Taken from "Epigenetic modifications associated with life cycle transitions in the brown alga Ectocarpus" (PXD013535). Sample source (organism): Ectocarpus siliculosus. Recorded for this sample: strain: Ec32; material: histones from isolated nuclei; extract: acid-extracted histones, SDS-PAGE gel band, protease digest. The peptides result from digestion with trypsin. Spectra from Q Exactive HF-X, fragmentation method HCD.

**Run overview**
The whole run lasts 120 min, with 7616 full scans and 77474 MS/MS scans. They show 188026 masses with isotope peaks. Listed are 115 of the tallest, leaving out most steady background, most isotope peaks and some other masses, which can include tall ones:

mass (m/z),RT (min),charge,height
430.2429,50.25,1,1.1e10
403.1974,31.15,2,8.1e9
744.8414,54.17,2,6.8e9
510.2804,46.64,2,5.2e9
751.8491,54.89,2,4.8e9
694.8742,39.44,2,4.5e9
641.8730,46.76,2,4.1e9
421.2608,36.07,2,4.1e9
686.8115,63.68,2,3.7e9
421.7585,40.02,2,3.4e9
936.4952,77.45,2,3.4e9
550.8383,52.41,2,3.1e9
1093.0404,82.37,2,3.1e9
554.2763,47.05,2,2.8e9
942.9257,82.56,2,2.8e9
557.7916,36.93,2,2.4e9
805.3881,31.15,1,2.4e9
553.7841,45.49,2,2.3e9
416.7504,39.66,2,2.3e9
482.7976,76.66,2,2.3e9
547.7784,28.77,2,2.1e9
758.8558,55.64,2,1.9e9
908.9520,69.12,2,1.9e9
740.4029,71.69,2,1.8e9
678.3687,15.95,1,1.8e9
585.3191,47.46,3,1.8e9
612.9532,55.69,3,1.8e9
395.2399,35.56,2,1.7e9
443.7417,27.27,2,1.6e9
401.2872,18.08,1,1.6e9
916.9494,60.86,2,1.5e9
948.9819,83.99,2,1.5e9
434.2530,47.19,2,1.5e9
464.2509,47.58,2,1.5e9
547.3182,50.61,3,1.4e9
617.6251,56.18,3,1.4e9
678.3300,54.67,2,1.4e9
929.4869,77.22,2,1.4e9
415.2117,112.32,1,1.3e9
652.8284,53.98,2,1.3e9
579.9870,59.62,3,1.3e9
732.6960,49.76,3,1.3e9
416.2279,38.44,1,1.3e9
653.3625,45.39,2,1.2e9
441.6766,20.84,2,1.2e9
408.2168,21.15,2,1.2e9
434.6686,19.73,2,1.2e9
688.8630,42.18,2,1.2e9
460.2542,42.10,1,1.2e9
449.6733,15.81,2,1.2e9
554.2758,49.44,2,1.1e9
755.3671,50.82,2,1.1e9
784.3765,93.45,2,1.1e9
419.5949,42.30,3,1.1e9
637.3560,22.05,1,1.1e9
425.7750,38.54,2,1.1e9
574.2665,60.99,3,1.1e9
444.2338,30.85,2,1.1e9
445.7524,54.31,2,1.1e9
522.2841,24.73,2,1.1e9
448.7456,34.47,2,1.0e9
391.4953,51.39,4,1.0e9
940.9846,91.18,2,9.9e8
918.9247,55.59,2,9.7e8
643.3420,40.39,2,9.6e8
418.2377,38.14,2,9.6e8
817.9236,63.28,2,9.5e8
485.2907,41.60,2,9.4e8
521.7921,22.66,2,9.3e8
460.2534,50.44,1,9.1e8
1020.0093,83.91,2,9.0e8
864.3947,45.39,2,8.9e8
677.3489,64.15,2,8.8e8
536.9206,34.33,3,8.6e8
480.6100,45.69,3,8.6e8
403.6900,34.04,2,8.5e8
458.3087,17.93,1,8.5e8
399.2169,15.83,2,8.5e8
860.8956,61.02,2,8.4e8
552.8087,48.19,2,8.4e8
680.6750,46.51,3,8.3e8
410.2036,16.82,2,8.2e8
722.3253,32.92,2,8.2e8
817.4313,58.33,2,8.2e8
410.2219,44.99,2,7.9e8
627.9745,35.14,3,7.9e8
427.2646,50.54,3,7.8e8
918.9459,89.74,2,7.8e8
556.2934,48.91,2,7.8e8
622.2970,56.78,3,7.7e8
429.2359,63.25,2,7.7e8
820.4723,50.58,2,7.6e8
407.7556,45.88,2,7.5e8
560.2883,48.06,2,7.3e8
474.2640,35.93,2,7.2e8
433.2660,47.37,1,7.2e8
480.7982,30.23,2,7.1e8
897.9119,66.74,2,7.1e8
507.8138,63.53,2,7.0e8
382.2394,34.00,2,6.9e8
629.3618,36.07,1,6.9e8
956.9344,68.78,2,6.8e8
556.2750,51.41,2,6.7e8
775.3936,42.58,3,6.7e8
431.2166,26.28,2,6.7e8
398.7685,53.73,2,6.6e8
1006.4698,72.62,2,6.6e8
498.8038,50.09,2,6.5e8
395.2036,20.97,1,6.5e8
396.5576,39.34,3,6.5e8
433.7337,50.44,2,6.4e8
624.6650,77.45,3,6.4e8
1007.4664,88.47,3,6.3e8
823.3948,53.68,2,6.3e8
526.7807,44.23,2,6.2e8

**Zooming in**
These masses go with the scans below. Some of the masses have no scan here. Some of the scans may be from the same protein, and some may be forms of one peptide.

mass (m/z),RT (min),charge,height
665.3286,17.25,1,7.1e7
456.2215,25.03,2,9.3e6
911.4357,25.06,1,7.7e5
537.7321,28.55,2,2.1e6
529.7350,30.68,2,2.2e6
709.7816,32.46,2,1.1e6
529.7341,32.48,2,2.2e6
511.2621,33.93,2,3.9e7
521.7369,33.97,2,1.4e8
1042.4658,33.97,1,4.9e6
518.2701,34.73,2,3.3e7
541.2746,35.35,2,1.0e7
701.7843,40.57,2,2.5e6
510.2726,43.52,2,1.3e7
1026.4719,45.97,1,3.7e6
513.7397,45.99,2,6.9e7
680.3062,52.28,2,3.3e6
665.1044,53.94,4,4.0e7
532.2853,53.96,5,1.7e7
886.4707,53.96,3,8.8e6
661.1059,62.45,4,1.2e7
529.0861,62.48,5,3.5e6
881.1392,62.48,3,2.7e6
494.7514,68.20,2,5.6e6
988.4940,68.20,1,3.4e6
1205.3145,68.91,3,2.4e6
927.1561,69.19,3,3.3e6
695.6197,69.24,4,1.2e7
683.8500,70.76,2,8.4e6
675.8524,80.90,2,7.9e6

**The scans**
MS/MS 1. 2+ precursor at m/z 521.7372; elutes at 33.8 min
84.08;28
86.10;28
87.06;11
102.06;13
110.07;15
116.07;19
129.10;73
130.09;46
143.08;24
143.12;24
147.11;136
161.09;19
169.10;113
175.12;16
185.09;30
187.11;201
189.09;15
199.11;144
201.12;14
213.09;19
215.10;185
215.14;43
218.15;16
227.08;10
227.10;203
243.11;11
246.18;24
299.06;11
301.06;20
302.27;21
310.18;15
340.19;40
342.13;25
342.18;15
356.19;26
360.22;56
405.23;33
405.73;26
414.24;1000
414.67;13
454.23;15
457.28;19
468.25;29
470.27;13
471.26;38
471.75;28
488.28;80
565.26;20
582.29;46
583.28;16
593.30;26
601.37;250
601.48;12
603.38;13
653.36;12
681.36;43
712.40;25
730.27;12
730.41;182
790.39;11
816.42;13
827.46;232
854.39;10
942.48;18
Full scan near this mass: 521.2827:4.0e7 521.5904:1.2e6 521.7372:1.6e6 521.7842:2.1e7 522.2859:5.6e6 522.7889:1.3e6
Peak annotations:
- 147.11: y1
- 310.18: y2
- 854.39: y6
- 189.09: b2
- 129.10: y1-H2O
- 130.09: y1-NH3
- 790.39: y6-CH4SO
- 161.09: a2
- 84.08: imm K-NH3
- 87.06: imm N
Rank 1: STNM[Oxidation]PWYK [90%]
Protein: Elongation factor 1-alpha (EEF1A2, D7FZS6)

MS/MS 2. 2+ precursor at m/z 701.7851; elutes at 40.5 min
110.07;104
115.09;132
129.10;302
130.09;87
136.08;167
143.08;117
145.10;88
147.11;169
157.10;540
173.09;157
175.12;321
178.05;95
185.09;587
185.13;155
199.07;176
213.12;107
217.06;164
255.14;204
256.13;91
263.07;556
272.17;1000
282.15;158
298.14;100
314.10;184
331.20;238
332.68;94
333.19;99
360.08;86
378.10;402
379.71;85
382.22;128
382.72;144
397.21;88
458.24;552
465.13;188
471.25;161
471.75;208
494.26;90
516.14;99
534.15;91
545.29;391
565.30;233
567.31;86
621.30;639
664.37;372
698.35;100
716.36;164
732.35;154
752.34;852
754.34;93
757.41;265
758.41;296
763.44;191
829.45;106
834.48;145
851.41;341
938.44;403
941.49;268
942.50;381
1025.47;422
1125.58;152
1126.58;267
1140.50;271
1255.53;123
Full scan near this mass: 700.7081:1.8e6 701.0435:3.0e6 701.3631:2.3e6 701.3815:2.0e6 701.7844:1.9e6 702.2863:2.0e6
Peak annotations:
- 175.12: y1
- 272.17: y2
- 458.24: y4
- 621.30: y5
- 752.34: y6
- 851.41: y7
- 938.44: y8
- 1025.47: y9
- 1140.50: y10
- 1255.53: y11
- 263.07: b2
- 378.10: b3
- 465.13: b4
- 255.14: y2-NH3
- 199.07: b2-CH4SO
- 314.10: b3-CH4SO
- 360.08: b3-H2O
- 534.15: b5-H2O
- 136.08: imm Y
Rank 1: M[Oxidation]DDSSVMYGEPR [99%]
Protein: Elongation factor 1-alpha (EEF1A2, D7FZS6)

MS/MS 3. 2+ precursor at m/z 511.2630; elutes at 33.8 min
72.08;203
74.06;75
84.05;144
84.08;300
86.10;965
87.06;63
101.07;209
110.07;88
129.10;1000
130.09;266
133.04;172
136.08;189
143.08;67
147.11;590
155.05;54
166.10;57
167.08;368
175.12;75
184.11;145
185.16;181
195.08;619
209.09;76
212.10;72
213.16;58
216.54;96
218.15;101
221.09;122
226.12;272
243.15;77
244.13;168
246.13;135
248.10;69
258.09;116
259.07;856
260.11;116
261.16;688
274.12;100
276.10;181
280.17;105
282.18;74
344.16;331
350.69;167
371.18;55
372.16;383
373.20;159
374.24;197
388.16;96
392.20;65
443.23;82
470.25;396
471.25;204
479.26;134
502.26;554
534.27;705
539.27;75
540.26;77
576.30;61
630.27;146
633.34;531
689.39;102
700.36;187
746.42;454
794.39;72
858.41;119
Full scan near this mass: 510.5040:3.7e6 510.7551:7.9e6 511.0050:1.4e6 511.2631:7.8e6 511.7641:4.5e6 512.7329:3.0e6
Peak annotations:
- 147.11: y1
- 261.16: y2
- 374.24: y3
- 534.27: y4
- 633.34: y5
- 746.42: y6
- 276.10: b2
- 129.10: y1-H2O
- 130.09: y1-NH3
- 243.15: y2-H2O
- 244.13: y2-NH3
- 212.10: b2-CH4SO
- 258.09: b2-H2O
- 259.07: b2-NH3
- 371.18: b3-H2O
- 372.16: b3-NH3
- 630.27: b5-H2O
- 101.07: a1
- 248.10: a2
- 479.26: precursor-CH4SO²⁺
- 502.26: precursor-H2O²⁺
- 185.16: internal-IV-CO
- 213.16: internal-IV
- 246.13: internal-C[Carbamidomethyl]I-CO
- 260.11: internal-VC[Carbamidomethyl]
- 274.12: internal-C[Carbamidomethyl]I
- 388.16: internal-C[Carbamidomethyl]IN
- 72.08: imm V
- 84.05: imm Q-NH3
- 84.08: imm K-NH3
- 86.10: imm L/I
- 87.06: imm N
- 133.04: imm C(cam)
Rank 1: QM[Oxidation]IVC[Carbamidomethyl]INK [99%]
Protein: Elongation factor 1-alpha (EEF1A2, D7FZS6)

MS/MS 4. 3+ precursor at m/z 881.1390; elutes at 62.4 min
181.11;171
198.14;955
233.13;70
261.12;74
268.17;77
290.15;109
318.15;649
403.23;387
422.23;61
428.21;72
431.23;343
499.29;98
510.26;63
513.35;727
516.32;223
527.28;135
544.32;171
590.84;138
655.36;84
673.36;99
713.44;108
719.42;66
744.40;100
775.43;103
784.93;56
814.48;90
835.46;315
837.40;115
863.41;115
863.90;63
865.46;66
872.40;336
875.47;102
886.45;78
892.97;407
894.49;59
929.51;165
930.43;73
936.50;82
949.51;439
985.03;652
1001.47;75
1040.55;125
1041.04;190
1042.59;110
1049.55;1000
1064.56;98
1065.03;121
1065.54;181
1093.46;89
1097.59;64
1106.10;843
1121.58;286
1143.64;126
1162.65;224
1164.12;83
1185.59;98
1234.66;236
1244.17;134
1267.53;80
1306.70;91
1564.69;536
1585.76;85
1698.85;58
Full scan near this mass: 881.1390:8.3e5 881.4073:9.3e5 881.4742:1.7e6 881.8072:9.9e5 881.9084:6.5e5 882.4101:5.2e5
Peak annotations:
- 513.35: y4
- 590.84: y10²⁺
- 655.36: y11²⁺
- 719.42: y12²⁺
- 784.93: y13²⁺
- 835.46: y14²⁺
- 892.97: y15²⁺
- 949.51: y16²⁺
- 985.03: y17²⁺
- 1049.55: y18²⁺
- 1106.10: y19²⁺
- 1162.65: y20²⁺
- 775.43: y20³⁺
- 1244.17: y21²⁺
- 318.15: b3
- 431.23: b4
- 544.32: b5
- 673.36: b6
- 744.40: b7
- 1065.03: b19²⁺
- 1040.55: y18-H2O²⁺
- 1041.04: y18-NH3²⁺
- 1097.59: y19-NH3²⁺
- 290.15: a3
- 403.23: a4
- 516.32: a5
- 233.13: internal-PY-CO
- 261.12: internal-PY
Rank 1: GPYLLEALDTMKEPTRPTDKPLR [99%]
Protein: Elongation factor 1-alpha (EEF1A2, D7FZS6)

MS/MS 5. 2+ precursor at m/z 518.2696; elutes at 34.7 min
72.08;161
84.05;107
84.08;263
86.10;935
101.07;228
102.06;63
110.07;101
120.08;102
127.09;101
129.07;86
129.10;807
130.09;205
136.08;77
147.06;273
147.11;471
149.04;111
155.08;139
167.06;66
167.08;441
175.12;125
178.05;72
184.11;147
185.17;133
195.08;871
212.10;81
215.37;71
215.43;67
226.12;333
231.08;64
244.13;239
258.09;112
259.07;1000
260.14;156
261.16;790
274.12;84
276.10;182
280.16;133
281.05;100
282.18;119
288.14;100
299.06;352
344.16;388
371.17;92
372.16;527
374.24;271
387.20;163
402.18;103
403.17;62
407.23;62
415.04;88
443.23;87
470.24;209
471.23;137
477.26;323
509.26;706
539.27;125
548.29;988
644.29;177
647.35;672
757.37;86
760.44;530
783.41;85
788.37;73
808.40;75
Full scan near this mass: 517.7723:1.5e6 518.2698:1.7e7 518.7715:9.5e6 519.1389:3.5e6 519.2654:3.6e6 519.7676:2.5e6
Against scan 3, this peptide measures about 14.01 Da heavier. The peaks in common include that scan's b2, y1, y2 and y3. Moved by the same mass: that scan's y4 to 548.29, y5 to 647.35, y6 to 760.44.
Peak annotations:
- 147.11: y1
- 261.16: y2
- 374.24: y3
- 548.29: y4
- 647.35: y5
- 760.44: y6
- 276.10: b2
- 129.10: y1-H2O
- 130.09: y1-NH3
- 244.13: y2-NH3
- 212.10: b2-CH4SO
- 258.09: b2-H2O
- 259.07: b2-NH3
- 371.17: b3-H2O
- 372.16: b3-NH3
- 470.24: b4-H2O
- 471.23: b4-NH3
- 644.29: b5-H2O
- 757.37: b6-H2O
- 101.07: a1
- 509.26: precursor-H2O²⁺
- 274.12: internal-VC[Propionamide]
- 387.20: internal-IVC[Propionamide]
- 402.18: internal-C[Propionamide]IN
- 72.08: imm V
- 84.05: imm Q-NH3
- 84.08: imm K-NH3
- 86.10: imm L/I
Rank 1: QM[Oxidation]IVC[Propionamide]INK [90%]
Protein: Elongation factor 1-alpha (EEF1A2, D7FZS6)

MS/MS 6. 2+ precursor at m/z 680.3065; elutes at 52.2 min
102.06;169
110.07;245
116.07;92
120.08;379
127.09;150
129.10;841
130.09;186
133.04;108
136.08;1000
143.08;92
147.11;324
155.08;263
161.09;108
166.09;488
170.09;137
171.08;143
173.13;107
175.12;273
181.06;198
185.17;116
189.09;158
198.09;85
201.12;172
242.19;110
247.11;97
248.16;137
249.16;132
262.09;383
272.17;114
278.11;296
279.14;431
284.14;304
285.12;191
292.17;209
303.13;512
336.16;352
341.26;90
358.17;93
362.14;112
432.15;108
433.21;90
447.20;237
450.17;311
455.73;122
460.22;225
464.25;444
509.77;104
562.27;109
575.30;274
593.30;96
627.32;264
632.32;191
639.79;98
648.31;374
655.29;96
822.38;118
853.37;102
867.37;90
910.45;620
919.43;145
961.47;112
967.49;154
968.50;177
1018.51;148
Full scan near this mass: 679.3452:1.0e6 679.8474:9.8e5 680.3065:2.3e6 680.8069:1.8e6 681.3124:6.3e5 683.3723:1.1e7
Compared with scan 1, this peptide measures about 317.14 Da heavier. Recurring here: scan 1's b2. Moved by the same mass: that scan's y1 to 464.25 (y4 here), y2 to 627.32 (y5 here).
Peak annotations:
- 279.14: y2
- 336.16: y3
- 464.25: y4
- 627.32: y5
- 910.45: y7
- 455.73: y7²⁺
- 189.09: b2
- 303.13: b3
- 450.17: b4
- 171.08: b2-H2O
- 285.12: b3-H2O
- 432.15: b4-H2O
- 161.09: a2
- 648.31: precursor-CH4SO²⁺
- 447.20: internal-PWY
- 575.30: internal-PWYK
- 632.32: internal-PWYKG
- 136.08: imm Y
Rank 1: STNM[Oxidation]PWYKGPY [99%]
Protein: Elongation factor 1-alpha (EEF1A2, D7FZS6)

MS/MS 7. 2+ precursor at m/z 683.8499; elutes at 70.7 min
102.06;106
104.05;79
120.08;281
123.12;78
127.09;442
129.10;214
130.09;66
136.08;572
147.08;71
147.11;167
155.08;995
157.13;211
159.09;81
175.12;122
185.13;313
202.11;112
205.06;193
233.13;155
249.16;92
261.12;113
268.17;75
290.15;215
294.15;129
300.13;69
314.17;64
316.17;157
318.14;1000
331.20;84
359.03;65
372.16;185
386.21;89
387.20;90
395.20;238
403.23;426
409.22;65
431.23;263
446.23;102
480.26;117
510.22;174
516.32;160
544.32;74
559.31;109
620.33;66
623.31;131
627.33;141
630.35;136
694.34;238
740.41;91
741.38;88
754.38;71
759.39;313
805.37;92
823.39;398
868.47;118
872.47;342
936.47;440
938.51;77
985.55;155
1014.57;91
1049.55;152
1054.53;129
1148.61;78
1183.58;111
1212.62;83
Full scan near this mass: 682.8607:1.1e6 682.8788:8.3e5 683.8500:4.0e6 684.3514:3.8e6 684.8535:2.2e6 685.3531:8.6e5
Peak annotations:
- 147.11: y1
- 294.15: y2
- 395.20: y3
- 510.22: y4
- 623.31: y5
- 694.34: y6
- 823.39: y7
- 936.47: y8
- 1049.55: y9
- 1212.62: y10
- 155.08: b2
- 318.14: b3
- 431.23: b4
- 129.10: y1-H2O
- 130.09: y1-NH3
- 331.20: y3-CH4SO
- 446.23: y4-CH4SO
- 559.31: y5-CH4SO
- 630.35: y6-CH4SO
- 759.39: y7-CH4SO
- 805.37: y7-H2O
- 872.47: y8-CH4SO
- 985.55: y9-CH4SO
- 300.13: b3-H2O
- 127.09: a2
- 290.15: a3
- 403.23: a4
- 233.13: internal-PY-CO
- 261.12: internal-PY
- 102.06: imm E
- 104.05: imm M
- 136.08: imm Y
Rank 1: GPYLLEALDTM[Oxidation]K [99%]
Protein: Elongation factor 1-alpha (EEF1A2, D7FZS6)
Another precursor seems to contribute: LAEGEQLFASFR (2+), giving y1 175.12, b2 185.13, b3 314.17, y3 409.22, y4 480.26, y5 627.33, y6 740.41, b7 741.38, y7 868.47, y9 1054.53

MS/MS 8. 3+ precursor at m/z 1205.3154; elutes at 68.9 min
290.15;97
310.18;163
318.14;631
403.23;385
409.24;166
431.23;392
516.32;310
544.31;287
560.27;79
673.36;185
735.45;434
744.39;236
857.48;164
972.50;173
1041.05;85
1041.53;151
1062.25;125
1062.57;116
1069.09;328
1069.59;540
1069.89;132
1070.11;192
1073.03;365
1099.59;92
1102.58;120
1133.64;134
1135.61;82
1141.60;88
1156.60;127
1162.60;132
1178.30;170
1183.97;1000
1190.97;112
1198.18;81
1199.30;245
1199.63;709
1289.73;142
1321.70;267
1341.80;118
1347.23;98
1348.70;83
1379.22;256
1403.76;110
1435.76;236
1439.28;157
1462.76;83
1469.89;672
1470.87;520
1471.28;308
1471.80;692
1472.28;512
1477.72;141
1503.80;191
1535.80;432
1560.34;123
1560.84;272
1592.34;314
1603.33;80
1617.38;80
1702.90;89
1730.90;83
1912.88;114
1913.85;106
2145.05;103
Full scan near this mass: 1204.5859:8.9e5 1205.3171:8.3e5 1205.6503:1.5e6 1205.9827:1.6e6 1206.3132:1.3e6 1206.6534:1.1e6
Against scan 4, this peptide measures about 972.53 Da heavier. The peaks in common include that scan's b3, b4, b5, b6 and b7. Moved by the same mass, divided by the ion's charge: scan 4's y14²⁺ to 1321.70 (y22²⁺ here), y15²⁺ to 1379.22 (y23²⁺ here), y16²⁺ to 1435.76 (y24²⁺ here), y17²⁺ to 1471.28 (y25²⁺ here), y18²⁺ to 1535.80 (y26²⁺ here).
Peak annotations:
- 310.18: y2
- 409.24: y3
- 1341.80: y11
- 1469.89: y12
- 735.45: y12²⁺
- 1069.09: y18²⁺
- 1133.64: y19²⁺
- 1321.70: y22²⁺
- 1379.22: y23²⁺
- 1435.76: y24²⁺
- 1471.28: y25²⁺
- 1535.80: y26²⁺
- 1592.34: y27²⁺
- 1099.59: y28³⁺
- 318.14: b3
- 431.23: b4
- 544.31: b5
- 673.36: b6
- 744.39: b7
- 857.48: b8
- 972.50: b9
- 1348.70: b12
- 1477.72: b13
- 2145.05: b19
- 1073.03: b19²⁺
- 1603.33: b28²⁺
- 1347.23: y23-CH4SO²⁺
- 1439.28: y25-CH4SO²⁺
- 1462.76: y25-NH3²⁺
- 290.15: a3
- 403.23: a4
- 516.32: a5
- 1183.97: precursor-CH4SO³⁺
- 1199.30: precursor-H2O³⁺
- 1199.63: precursor-NH3³⁺
- 1069.59: y18²⁺+i
- 1471.80: y25²⁺+i
Rank 1: GPYLLEALDTM[Oxidation]KEPTRPTDKPLRLPLQDVYK [90%]
Protein: Elongation factor 1-alpha (EEF1A2, D7FZS6)

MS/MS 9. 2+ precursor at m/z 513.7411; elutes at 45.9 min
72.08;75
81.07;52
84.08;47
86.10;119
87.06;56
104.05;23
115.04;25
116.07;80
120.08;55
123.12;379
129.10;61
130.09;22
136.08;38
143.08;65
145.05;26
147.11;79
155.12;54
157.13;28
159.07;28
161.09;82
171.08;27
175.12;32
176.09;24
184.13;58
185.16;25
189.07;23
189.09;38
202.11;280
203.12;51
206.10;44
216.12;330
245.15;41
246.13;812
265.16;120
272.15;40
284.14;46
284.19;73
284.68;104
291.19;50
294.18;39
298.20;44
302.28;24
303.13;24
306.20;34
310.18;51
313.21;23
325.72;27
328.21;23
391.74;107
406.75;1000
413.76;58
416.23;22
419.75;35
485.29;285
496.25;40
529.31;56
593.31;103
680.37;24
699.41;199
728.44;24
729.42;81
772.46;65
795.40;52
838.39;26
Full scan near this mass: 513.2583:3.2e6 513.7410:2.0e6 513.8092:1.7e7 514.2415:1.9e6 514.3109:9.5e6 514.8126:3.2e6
Against scan 1, the neutral mass is about 15.99 Da lighter. The peaks in common include that scan's b2, y1 and y2. Moved by the same mass: that scan's y6 to 838.39.
Peak annotations:
- 147.11: y1
- 310.18: y2
- 496.25: y3
- 593.31: y4
- 838.39: y6
- 189.09: b2
- 303.13: b3
- 129.10: y1-H2O
- 130.09: y1-NH3
- 171.08: b2-H2O
- 161.09: a2
- 84.08: imm K-NH3
- 87.06: imm N
- 104.05: imm M
- 136.08: imm Y
Rank 1: STNMPWYK [90%]
Protein: Elongation factor 1-alpha (EEF1A2, D7FZS6)

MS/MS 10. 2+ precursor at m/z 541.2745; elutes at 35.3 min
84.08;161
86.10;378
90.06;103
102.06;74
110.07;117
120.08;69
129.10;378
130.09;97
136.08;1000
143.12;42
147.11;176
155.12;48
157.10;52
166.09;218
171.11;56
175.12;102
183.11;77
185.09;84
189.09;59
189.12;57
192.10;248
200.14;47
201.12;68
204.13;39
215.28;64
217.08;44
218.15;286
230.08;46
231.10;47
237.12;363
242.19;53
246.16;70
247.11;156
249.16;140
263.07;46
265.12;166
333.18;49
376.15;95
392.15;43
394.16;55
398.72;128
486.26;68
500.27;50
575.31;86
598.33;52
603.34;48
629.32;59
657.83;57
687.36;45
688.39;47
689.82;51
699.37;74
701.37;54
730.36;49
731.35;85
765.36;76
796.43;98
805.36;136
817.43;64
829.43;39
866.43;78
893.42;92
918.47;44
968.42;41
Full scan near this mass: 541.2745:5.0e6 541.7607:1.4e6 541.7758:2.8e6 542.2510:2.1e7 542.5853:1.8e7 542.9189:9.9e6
Peak annotations:
- 90.06: y1
- 189.12: y2
- 575.31: y5
- 688.39: y6
- 817.43: y7
- 918.47: y8
- 265.12: b2
- 394.16: b3
- 893.42: b7
- 171.11: y2-H2O
- 247.11: b2-H2O
- 376.15: b3-H2O
- 237.12: a2
- 486.26: internal-KEEV
- 500.27: internal-EIKE
- 84.08: imm K-NH3
- 86.10: imm L/I
- 102.06: imm E
- 136.08: imm Y
Rank 1: YTEIKEEVA [99%]
Protein: Elongation factor 1-alpha (EEF1A2, D7FZS6)

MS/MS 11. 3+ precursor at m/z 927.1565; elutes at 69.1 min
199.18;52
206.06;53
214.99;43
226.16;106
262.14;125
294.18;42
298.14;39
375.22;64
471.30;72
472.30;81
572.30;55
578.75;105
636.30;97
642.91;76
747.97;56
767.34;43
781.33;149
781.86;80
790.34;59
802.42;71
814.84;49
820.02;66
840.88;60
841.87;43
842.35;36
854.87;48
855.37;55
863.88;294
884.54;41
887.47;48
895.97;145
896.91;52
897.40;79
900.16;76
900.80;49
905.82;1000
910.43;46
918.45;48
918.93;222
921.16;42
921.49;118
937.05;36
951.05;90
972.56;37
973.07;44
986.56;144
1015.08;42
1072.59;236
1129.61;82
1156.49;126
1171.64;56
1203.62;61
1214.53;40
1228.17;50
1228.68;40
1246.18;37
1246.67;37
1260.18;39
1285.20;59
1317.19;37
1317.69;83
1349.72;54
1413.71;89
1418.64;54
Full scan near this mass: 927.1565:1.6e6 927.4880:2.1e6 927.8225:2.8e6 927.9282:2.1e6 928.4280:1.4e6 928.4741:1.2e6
Peak annotations: nothing assigned
Rank 1: unknown

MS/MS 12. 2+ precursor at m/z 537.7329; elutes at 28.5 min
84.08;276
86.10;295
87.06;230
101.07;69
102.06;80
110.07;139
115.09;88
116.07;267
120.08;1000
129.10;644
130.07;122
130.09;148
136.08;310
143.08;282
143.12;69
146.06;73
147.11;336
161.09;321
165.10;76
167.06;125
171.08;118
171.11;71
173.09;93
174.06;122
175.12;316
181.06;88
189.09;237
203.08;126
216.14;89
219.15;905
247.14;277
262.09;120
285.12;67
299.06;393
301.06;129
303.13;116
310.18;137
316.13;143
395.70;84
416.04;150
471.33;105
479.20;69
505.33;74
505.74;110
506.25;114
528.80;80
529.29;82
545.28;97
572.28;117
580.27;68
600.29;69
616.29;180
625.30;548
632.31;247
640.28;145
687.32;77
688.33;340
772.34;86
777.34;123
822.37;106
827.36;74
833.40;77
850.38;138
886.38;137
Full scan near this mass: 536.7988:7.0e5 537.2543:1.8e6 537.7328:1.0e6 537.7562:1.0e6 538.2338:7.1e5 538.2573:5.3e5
Against scan 1, the neutral mass is about 31.99 Da heavier. The peaks in common include that scan's b2, y1 and y2. Moved by the same mass: that scan's y6 to 886.38.
Peak annotations:
- 147.11: y1
- 310.18: y2
- 625.30: y4
- 772.34: y5
- 886.38: y6
- 189.09: b2
- 303.13: b3
- 129.10: y1-H2O
- 130.09: y1-NH3
- 822.37: y6-CH4SO
- 171.08: b2-H2O
- 285.12: b3-H2O
- 161.09: a2
- 505.74: precursor-CH4SO²⁺
- 84.08: imm K-NH3
- 87.06: imm N
- 136.08: imm Y
Rank 1: STNM[Oxidation]PW[Dioxidation]YK [90%]
Protein: Elongation factor 1-alpha (EEF1A2, D7FZS6)

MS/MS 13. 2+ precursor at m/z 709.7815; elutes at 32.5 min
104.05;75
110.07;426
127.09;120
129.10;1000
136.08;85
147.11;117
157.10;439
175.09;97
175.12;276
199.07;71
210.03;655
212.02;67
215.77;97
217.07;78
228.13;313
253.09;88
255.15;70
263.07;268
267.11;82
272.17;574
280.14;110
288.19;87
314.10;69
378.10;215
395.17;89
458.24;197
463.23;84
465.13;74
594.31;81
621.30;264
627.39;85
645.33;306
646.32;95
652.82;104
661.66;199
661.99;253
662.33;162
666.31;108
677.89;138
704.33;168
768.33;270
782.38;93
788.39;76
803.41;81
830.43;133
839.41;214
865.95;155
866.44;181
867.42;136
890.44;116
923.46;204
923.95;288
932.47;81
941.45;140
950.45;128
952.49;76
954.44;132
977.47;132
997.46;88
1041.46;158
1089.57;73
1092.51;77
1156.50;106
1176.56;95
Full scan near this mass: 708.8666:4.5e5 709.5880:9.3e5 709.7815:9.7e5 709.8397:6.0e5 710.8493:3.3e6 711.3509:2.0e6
Relative to scan 2, the neutral mass is about 15.99 Da heavier. Recurring here: scan 2's b2, b3, b4, y1, y2, y4 and y5. Moved by the same mass: scan 2's y6 to 768.33, y8 to 954.44, y9 to 1041.46, y10 to 1156.50.
Peak annotations:
- 175.12: y1
- 272.17: y2
- 458.24: y4
- 621.30: y5
- 768.33: y6
- 954.44: y8
- 1041.46: y9
- 1156.50: y10
- 263.07: b2
- 378.10: b3
- 465.13: b4
- 255.15: y2-NH3
- 704.33: y6-CH4SO
- 803.41: y7-CH4SO
- 890.44: y8-CH4SO
- 977.47: y9-CH4SO
- 199.07: b2-CH4SO
- 314.10: b3-CH4SO
- 104.05: imm M
- 136.08: imm Y
Rank 1: M[Oxidation]DDSSVM[Oxidation]YGEPR [99%]
Protein: Elongation factor 1-alpha (EEF1A2, D7FZS6)

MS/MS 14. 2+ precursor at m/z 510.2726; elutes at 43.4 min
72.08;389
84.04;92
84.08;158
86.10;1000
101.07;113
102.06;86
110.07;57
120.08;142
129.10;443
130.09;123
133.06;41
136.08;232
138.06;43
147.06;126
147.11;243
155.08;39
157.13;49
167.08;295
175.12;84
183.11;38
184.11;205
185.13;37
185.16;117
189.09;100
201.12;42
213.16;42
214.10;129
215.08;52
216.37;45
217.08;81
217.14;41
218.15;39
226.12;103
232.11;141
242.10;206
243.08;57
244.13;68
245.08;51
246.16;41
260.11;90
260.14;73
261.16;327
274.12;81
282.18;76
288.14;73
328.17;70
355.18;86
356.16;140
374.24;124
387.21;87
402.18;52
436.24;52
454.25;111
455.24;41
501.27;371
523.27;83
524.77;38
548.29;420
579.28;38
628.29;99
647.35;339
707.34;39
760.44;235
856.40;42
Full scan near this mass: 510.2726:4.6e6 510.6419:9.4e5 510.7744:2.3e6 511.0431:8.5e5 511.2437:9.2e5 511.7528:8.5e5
Relative to scan 5, this peptide measures about 15.99 Da lighter. Recurring here: scan 5's y1, y2, y3, y4, y5 and y6. Moved by the same mass: scan 5's b2 to 260.11.
Peak annotations:
- 147.11: y1
- 261.16: y2
- 374.24: y3
- 548.29: y4
- 647.35: y5
- 760.44: y6
- 260.11: b2
- 129.10: y1-H2O
- 130.09: y1-NH3
- 244.13: y2-NH3
- 242.10: b2-H2O
- 243.08: b2-NH3
- 355.18: b3-H2O
- 356.16: b3-NH3
- 454.25: b4-H2O
- 628.29: b5-H2O
- 856.40: b7-NH3
- 101.07: a1
- 232.11: a2
- 501.27: precursor-H2O²⁺
- 185.16: internal-IV-CO
- 213.16: internal-IV
- 260.14: internal-C[Propionamide]I-CO
- 274.12: internal-VC[Propionamide]
- 288.14: internal-C[Propionamide]I
- 387.21: internal-IVC[Propionamide]
- 72.08: imm V
- 84.04: imm Q-NH3
- 84.08: imm K-NH3
- 86.10: imm L/I
Rank 1: QMIVC[Propionamide]INK [90%]
Protein: Elongation factor 1-alpha (EEF1A2, D7FZS6)

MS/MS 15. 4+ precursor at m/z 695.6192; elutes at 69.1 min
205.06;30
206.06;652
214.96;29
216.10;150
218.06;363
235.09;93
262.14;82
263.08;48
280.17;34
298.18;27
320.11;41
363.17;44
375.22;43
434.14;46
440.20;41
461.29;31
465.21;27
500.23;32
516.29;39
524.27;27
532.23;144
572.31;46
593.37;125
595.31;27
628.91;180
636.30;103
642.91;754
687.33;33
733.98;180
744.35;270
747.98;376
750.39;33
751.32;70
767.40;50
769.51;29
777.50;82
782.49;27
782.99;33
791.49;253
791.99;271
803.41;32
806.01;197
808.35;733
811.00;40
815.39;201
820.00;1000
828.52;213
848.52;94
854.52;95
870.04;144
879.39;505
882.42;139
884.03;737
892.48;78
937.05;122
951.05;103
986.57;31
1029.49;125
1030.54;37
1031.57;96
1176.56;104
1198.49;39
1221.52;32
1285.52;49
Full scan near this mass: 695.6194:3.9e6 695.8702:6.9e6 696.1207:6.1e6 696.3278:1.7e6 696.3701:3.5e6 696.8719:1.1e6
Peak annotations:
- 262.14: y2
- 375.22: y3
- 636.30: y5
- 751.32: y6
- 808.35: y7
- 879.39: y8
- 440.20: y8²⁺
- 951.05: b17²⁺
- 572.31: y5-CH4SO
- 687.33: y6-CH4SO
- 744.35: y7-CH4SO
- 815.39: y8-CH4SO
- 280.17: b5-NH3²⁺
Rank 1: KVGYKPAKIPFVPISGW[Dioxidation]AGDNM[Oxidation]IDK [30%]
Protein: Elongation factor 1-alpha (EEF1A2, D7FZS6), if the peptide is right

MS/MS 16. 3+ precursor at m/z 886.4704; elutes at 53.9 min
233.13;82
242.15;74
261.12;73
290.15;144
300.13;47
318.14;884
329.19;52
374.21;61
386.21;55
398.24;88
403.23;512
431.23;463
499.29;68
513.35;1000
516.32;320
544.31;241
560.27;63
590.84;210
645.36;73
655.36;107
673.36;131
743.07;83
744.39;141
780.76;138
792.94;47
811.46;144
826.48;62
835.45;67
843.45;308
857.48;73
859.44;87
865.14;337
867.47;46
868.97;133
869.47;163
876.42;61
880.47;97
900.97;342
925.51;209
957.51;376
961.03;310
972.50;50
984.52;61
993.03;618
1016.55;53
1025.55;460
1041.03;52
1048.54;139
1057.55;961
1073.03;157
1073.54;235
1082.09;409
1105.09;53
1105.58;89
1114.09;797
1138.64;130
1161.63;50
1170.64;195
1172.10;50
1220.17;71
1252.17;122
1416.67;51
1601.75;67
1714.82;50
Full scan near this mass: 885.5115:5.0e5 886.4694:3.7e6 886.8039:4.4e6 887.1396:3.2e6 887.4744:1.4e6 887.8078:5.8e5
Compared with scan 4, this peptide measures about 15.99 Da heavier. Recurring here: scan 4's b3, b4, b5, b6, b7, y4, y10²⁺ and y11²⁺. Moved by the same mass, divided by the ion's charge: that scan's b19²⁺ to 1073.03, y14²⁺ to 843.45, y15²⁺ to 900.97, y16²⁺ to 957.51, y17²⁺ to 993.03.
Peak annotations:
- 513.35: y4
- 826.48: y7
- 590.84: y10²⁺
- 655.36: y11²⁺
- 843.45: y14²⁺
- 900.97: y15²⁺
- 957.51: y16²⁺
- 993.03: y17²⁺
- 1057.55: y18²⁺
- 1114.09: y19²⁺
- 1170.64: y20²⁺
- 780.76: y20³⁺
- 1252.17: y21²⁺
- 867.47: y22³⁺
- 318.14: b3
- 431.23: b4
- 544.31: b5
- 673.36: b6
- 744.39: b7
- 857.48: b8
- 972.50: b9
- 1073.03: b19²⁺
- 811.46: y14-CH4SO²⁺
- 868.97: y15-CH4SO²⁺
- 925.51: y16-CH4SO²⁺
- 961.03: y17-CH4SO²⁺
- 984.52: y17-NH3²⁺
- 1025.55: y18-CH4SO²⁺
- 1048.54: y18-H2O²⁺
- 1082.09: y19-CH4SO²⁺
- 1105.09: y19-H2O²⁺
- 1105.58: y19-NH3²⁺
- 1161.63: y20-H2O²⁺
- 1220.17: y21-CH4SO²⁺
- 300.13: b3-H2O
- 290.15: a3
- 403.23: a4
- 516.32: a5
- 645.36: a6
- 865.14: precursor-CH4SO³⁺
- 880.47: precursor-H2O³⁺
- 233.13: internal-PY-CO
- 261.12: internal-PY
- 374.21: internal-PYL
- 869.47: y15-CH4SO²⁺+i
- 1073.54: b19²⁺+i
Rank 1: GPYLLEALDTM[Oxidation]KEPTRPTDKPLR [99%]
Protein: Elongation factor 1-alpha (EEF1A2, D7FZS6)

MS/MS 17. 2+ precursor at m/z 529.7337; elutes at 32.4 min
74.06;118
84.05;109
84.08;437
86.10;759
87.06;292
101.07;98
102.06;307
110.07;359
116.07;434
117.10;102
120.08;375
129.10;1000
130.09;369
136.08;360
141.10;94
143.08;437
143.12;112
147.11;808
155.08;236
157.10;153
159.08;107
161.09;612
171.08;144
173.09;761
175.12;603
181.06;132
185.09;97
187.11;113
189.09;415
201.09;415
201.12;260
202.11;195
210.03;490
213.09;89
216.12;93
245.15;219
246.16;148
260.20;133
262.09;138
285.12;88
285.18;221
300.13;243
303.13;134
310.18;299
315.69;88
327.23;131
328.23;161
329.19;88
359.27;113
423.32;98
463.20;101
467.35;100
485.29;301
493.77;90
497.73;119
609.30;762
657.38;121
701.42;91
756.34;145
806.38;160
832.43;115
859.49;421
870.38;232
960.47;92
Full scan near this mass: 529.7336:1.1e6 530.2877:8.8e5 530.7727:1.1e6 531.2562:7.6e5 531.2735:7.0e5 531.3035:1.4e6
Against scan 1, this peptide measures about 15.99 Da heavier. Recurring here: scan 1's b2, y1 and y2. Shifted by that mass: that scan's y6 to 870.38.
Peak annotations:
- 147.11: y1
- 310.18: y2
- 609.30: y4
- 756.34: y5
- 870.38: y6
- 189.09: b2
- 303.13: b3
- 129.10: y1-H2O
- 130.09: y1-NH3
- 806.38: y6-CH4SO
- 171.08: b2-H2O
- 285.12: b3-H2O
- 161.09: a2
- 497.73: precursor-CH4SO²⁺
- 463.20: internal-PW[Oxidation]Y
- 74.06: imm T
- 84.08: imm K-NH3
- 87.06: imm N
- 136.08: imm Y
Rank 1: STNM[Oxidation]PW[Oxidation]YK [60%] or STNM[Oxidation]P[Oxidation]WYK [15%]
Same sequence; the site is what is uncertain.
Protein: Elongation factor 1-alpha (EEF1A2, D7FZS6), if the peptide is right

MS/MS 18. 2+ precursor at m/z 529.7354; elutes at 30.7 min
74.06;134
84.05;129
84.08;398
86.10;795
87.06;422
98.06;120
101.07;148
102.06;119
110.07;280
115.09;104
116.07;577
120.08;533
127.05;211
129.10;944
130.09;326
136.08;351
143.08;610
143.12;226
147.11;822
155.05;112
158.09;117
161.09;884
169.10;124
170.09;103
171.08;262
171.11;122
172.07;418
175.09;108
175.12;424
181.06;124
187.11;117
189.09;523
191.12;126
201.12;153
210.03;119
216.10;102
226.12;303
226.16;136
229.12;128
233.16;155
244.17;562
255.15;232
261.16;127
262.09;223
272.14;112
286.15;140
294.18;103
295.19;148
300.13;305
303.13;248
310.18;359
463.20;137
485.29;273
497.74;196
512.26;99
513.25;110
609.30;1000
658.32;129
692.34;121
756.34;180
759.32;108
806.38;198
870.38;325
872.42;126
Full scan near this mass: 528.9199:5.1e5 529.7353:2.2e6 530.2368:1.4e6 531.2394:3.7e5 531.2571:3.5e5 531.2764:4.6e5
Relative to scan 1, the neutral mass is about 16.00 Da heavier. The peaks in common include scan 1's b2, y1 and y2. Shifted by that mass: scan 1's y6 to 870.38.
Peak annotations:
- 147.11: y1
- 310.18: y2
- 609.30: y4
- 756.34: y5
- 870.38: y6
- 189.09: b2
- 303.13: b3
- 129.10: y1-H2O
- 130.09: y1-NH3
- 692.34: y5-CH4SO
- 806.38: y6-CH4SO
- 171.08: b2-H2O
- 161.09: a2
- 497.74: precursor-CH4SO²⁺
- 463.20: internal-PW[Oxidation]Y
- 74.06: imm T
- 84.08: imm K-NH3
- 87.06: imm N
- 136.08: imm Y
Rank 1: STNM[Oxidation]PW[Oxidation]YK [65%] or STNM[Oxidation]P[Oxidation]WYK [10%]
Same sequence; the site is what is uncertain.
Protein: Elongation factor 1-alpha (EEF1A2, D7FZS6), if the peptide is right

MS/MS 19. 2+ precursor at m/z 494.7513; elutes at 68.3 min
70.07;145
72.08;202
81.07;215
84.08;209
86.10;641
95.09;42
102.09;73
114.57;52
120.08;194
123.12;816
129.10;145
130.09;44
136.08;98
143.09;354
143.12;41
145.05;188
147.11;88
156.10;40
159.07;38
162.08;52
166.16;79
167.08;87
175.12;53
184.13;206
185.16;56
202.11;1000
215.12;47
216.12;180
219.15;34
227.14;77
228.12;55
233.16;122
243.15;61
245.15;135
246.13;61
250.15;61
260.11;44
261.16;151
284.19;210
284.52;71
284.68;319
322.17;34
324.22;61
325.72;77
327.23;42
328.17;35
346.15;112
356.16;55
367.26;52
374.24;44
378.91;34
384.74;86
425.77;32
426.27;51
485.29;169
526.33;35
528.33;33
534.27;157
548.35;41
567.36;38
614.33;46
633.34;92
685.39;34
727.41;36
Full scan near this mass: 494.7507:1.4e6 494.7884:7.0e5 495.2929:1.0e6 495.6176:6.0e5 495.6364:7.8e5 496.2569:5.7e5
Compared with scan 14, this peptide measures about 31.04 Da lighter. Shared peaks include that scan's y1, y2 and y3.
Peak annotations:
- 147.11: y1
- 261.16: y2
- 374.24: y3
- 534.27: y4
- 633.34: y5
- 356.16: b3
- 129.10: y1-H2O
- 130.09: y1-NH3
- 243.15: y2-H2O
- 328.17: a3
- 72.08: imm V
- 84.08: imm K-NH3
- 86.10: imm L/I
Rank 1: [Gln->pyro-Glu]-QMIVC[Carbamidomethyl]INK [99%]
Protein: Elongation factor 1-alpha (EEF1A2, D7FZS6)

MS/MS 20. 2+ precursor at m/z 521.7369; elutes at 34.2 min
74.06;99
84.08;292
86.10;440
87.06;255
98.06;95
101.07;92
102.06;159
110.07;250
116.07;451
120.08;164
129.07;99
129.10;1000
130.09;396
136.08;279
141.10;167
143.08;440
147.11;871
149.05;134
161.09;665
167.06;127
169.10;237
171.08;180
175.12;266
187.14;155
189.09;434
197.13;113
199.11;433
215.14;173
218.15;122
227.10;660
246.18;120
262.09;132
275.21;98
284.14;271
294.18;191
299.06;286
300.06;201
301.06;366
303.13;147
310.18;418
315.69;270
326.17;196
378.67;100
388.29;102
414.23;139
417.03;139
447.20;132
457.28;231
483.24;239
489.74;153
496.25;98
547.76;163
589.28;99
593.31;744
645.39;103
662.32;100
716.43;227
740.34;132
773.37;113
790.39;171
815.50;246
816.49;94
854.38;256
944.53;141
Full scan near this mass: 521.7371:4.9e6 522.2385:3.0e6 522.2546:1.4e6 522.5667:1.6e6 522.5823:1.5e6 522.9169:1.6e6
The same precursor as scan 1 and at about the same time. Shared peaks include scan 1's b2, y1, y2 and y6.
Peak annotations:
- 147.11: y1
- 310.18: y2
- 496.25: y3
- 593.31: y4
- 740.34: y5
- 854.38: y6
- 189.09: b2
- 303.13: b3
- 129.10: y1-H2O
- 130.09: y1-NH3
- 790.39: y6-CH4SO
- 171.08: b2-H2O
- 161.09: a2
- 489.74: precursor-CH4SO²⁺
- 447.20: internal-PWY
- 74.06: imm T
- 84.08: imm K-NH3
- 87.06: imm N
- 136.08: imm Y
Rank 1: STNM[Oxidation]PWYK [99%]
Protein: Elongation factor 1-alpha (EEF1A2, D7FZS6)

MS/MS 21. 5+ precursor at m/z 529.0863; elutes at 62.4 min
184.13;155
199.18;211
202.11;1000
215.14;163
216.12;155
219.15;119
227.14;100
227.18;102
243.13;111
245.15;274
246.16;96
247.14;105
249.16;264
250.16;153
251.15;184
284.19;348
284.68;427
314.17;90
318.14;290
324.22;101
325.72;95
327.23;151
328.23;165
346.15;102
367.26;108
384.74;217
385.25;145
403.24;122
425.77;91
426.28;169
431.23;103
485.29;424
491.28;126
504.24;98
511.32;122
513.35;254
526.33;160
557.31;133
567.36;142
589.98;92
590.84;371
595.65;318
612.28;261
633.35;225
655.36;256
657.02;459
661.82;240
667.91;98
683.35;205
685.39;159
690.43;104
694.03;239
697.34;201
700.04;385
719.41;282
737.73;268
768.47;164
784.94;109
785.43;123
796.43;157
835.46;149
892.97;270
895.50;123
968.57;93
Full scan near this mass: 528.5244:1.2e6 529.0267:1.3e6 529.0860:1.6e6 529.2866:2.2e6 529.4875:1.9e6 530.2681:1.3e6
The same neutral mass as scan 4, in a different charge state and at about the same time. Shared peaks include that scan's b4, y4, y10²⁺, y11²⁺, y12²⁺, y13²⁺, y14²⁺ and y15²⁺.
Peak annotations:
- 385.25: y3
- 513.35: y4
- 590.84: y10²⁺
- 655.36: y11²⁺
- 719.41: y12²⁺
- 784.94: y13²⁺
- 835.46: y14²⁺
- 557.31: y14³⁺
- 892.97: y15²⁺
- 595.65: y15³⁺
- 633.35: y16³⁺
- 657.02: y17³⁺
- 700.04: y18³⁺
- 737.73: y19³⁺
- 318.14: b3
- 431.23: b4
- 403.24: a4
- 314.17: internal-LEA
- 785.43: y13²⁺+i
Rank 1: GPYLLEALDTMKEPTRPTDKPLR [99%]
Protein: Elongation factor 1-alpha (EEF1A2, D7FZS6)

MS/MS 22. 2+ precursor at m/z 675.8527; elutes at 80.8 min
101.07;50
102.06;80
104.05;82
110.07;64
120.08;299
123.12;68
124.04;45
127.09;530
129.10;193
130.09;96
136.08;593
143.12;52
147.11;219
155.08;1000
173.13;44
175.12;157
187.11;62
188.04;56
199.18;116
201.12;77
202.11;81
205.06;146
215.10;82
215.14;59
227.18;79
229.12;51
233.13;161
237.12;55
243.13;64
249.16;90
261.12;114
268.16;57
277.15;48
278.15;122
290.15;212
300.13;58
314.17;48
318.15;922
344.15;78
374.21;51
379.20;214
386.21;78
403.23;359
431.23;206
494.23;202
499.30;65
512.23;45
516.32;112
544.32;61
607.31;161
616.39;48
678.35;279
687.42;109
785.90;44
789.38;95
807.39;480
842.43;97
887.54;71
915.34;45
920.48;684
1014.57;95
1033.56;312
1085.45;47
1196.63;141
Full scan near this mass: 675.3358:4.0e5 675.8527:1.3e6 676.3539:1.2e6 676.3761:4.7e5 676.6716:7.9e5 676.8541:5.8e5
Relative to scan 7, the neutral mass is about 15.99 Da lighter. Recurring here: that scan's b2, b3, b4 and y1. Moved by the same mass: scan 7's y2 to 278.15, y3 to 379.20, y4 to 494.23, y5 to 607.31, y6 to 678.35.
Peak annotations:
- 147.11: y1
- 278.15: y2
- 379.20: y3
- 494.23: y4
- 607.31: y5
- 678.35: y6
- 807.39: y7
- 920.48: y8
- 1033.56: y9
- 1196.63: y10
- 155.08: b2
- 318.15: b3
- 431.23: b4
- 544.32: b5
- 129.10: y1-H2O
- 130.09: y1-NH3
- 261.12: y2-NH3
- 789.38: y7-H2O
- 127.09: a2
- 290.15: a3
- 403.23: a4
- 199.18: internal-LL-CO
- 201.12: internal-LD-CO
- 215.14: internal-LE-CO
- 227.18: internal-LL
- 229.12: internal-LD
- 243.13: internal-LE
- 249.16: internal-YL-CO
- 277.15: internal-YL
- 314.17: internal-LEA
- 374.21: internal-PYL
- 102.06: imm E
- 104.05: imm M
- 136.08: imm Y
Rank 1: GPYLLEALDTMK [99%]
Protein: Elongation factor 1-alpha (EEF1A2, D7FZS6)

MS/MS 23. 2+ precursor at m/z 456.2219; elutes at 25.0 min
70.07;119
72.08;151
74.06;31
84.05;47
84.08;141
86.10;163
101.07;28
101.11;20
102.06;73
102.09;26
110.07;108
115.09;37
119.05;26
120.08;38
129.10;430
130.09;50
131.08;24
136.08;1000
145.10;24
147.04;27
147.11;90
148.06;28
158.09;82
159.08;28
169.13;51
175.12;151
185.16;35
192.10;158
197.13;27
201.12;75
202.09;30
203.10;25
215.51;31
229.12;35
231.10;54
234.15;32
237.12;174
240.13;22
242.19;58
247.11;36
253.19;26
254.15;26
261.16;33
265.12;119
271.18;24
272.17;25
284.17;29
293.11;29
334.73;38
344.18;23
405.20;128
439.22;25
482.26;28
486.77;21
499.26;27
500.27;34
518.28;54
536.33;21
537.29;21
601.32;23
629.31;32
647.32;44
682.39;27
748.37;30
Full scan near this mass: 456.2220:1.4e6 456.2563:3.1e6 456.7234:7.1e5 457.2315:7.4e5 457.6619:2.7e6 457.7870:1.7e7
Compared with scan 10, this peptide measures about 170.11 Da lighter. Recurring here: that scan's b2. Moved by the same mass: scan 10's y5 to 405.20 (y3 here), y6 to 518.28 (y4 here), y7 to 647.32 (y5 here), y8 to 748.37 (y6 here).
Peak annotations:
- 148.06: y1
- 405.20: y3
- 518.28: y4
- 647.32: y5
- 748.37: y6
- 265.12: b2
- 500.27: y4-H2O
- 629.31: y5-H2O
- 247.11: b2-H2O
- 237.12: a2
- 344.18: internal-TEI
- 74.06: imm T
- 84.05: imm E-H2O
- 84.08: imm K-NH3
- 86.10: imm L/I
- 101.11: imm K
- 102.06: imm E
- 136.08: imm Y
Rank 1: YTEIKEE [85%]
Protein: Elongation factor 1-alpha (EEF1A2, D7FZS6)

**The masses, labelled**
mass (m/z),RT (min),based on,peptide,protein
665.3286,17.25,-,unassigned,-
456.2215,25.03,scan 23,YTEIKEE,EEF1A2
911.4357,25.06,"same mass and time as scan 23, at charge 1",YTEIKEE,EEF1A2
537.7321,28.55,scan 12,STNM[Oxidation]PW[Dioxidation]YK,EEF1A2
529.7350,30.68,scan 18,STNM[Oxidation]PW[Oxidation]YK (uncertain),"EEF1A2, if the peptide is right"
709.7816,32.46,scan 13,M[Oxidation]DDSSVM[Oxidation]YGEPR,EEF1A2
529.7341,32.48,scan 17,STNM[Oxidation]PW[Oxidation]YK (uncertain),"EEF1A2, if the peptide is right"
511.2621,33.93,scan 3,QM[Oxidation]IVC[Carbamidomethyl]INK,EEF1A2
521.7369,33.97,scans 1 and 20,STNM[Oxidation]PWYK,EEF1A2
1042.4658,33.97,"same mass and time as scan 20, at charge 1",STNM[Oxidation]PWYK,EEF1A2
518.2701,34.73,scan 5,QM[Oxidation]IVC[Propionamide]INK,EEF1A2
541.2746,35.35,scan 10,YTEIKEEVA,EEF1A2
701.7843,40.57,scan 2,M[Oxidation]DDSSVMYGEPR,EEF1A2
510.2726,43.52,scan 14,QMIVC[Propionamide]INK,EEF1A2
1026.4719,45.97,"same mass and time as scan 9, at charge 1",STNMPWYK,EEF1A2
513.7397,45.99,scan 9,STNMPWYK,EEF1A2
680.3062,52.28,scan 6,STNM[Oxidation]PWYKGPY,EEF1A2
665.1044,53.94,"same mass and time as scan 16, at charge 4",GPYLLEALDTM[Oxidation]KEPTRPTDKPLR,EEF1A2
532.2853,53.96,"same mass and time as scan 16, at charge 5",GPYLLEALDTM[Oxidation]KEPTRPTDKPLR,EEF1A2
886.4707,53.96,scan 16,GPYLLEALDTM[Oxidation]KEPTRPTDKPLR,EEF1A2
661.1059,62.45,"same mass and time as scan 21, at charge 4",GPYLLEALDTMKEPTRPTDKPLR,EEF1A2
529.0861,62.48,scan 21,GPYLLEALDTMKEPTRPTDKPLR,EEF1A2
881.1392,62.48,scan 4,GPYLLEALDTMKEPTRPTDKPLR,EEF1A2
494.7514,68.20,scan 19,[Gln->pyro-Glu]-QMIVC[Carbamidomethyl]INK,EEF1A2
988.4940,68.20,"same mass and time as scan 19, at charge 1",[Gln->pyro-Glu]-QMIVC[Carbamidomethyl]INK,EEF1A2
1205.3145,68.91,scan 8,GPYLLEALDTM[Oxidation]KEPTRPTDKPLRLPLQDVYK,EEF1A2
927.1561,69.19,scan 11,unassigned,-
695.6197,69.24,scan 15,KVGYKPAKIPFVPISGW[Dioxidation]AGDNM[Oxidation]IDK (only a guess),"EEF1A2, if the peptide is right"
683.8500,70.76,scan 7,GPYLLEALDTM[Oxidation]K,EEF1A2
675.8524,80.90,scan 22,GPYLLEALDTMK,EEF1A2

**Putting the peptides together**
- Scans 1, 2, 3, 4, 5, 6, 7, 8, 9, 10, 12, 13, 14, 16, 19, 20, 21, 22 and 23: 9 peptides of Elongation factor 1-alpha (EEF1A2, D7FZS6). These scans cover residues 147-175 and 205-243 of its 440 residues. Scans 15, 17 and 18 may belong here too.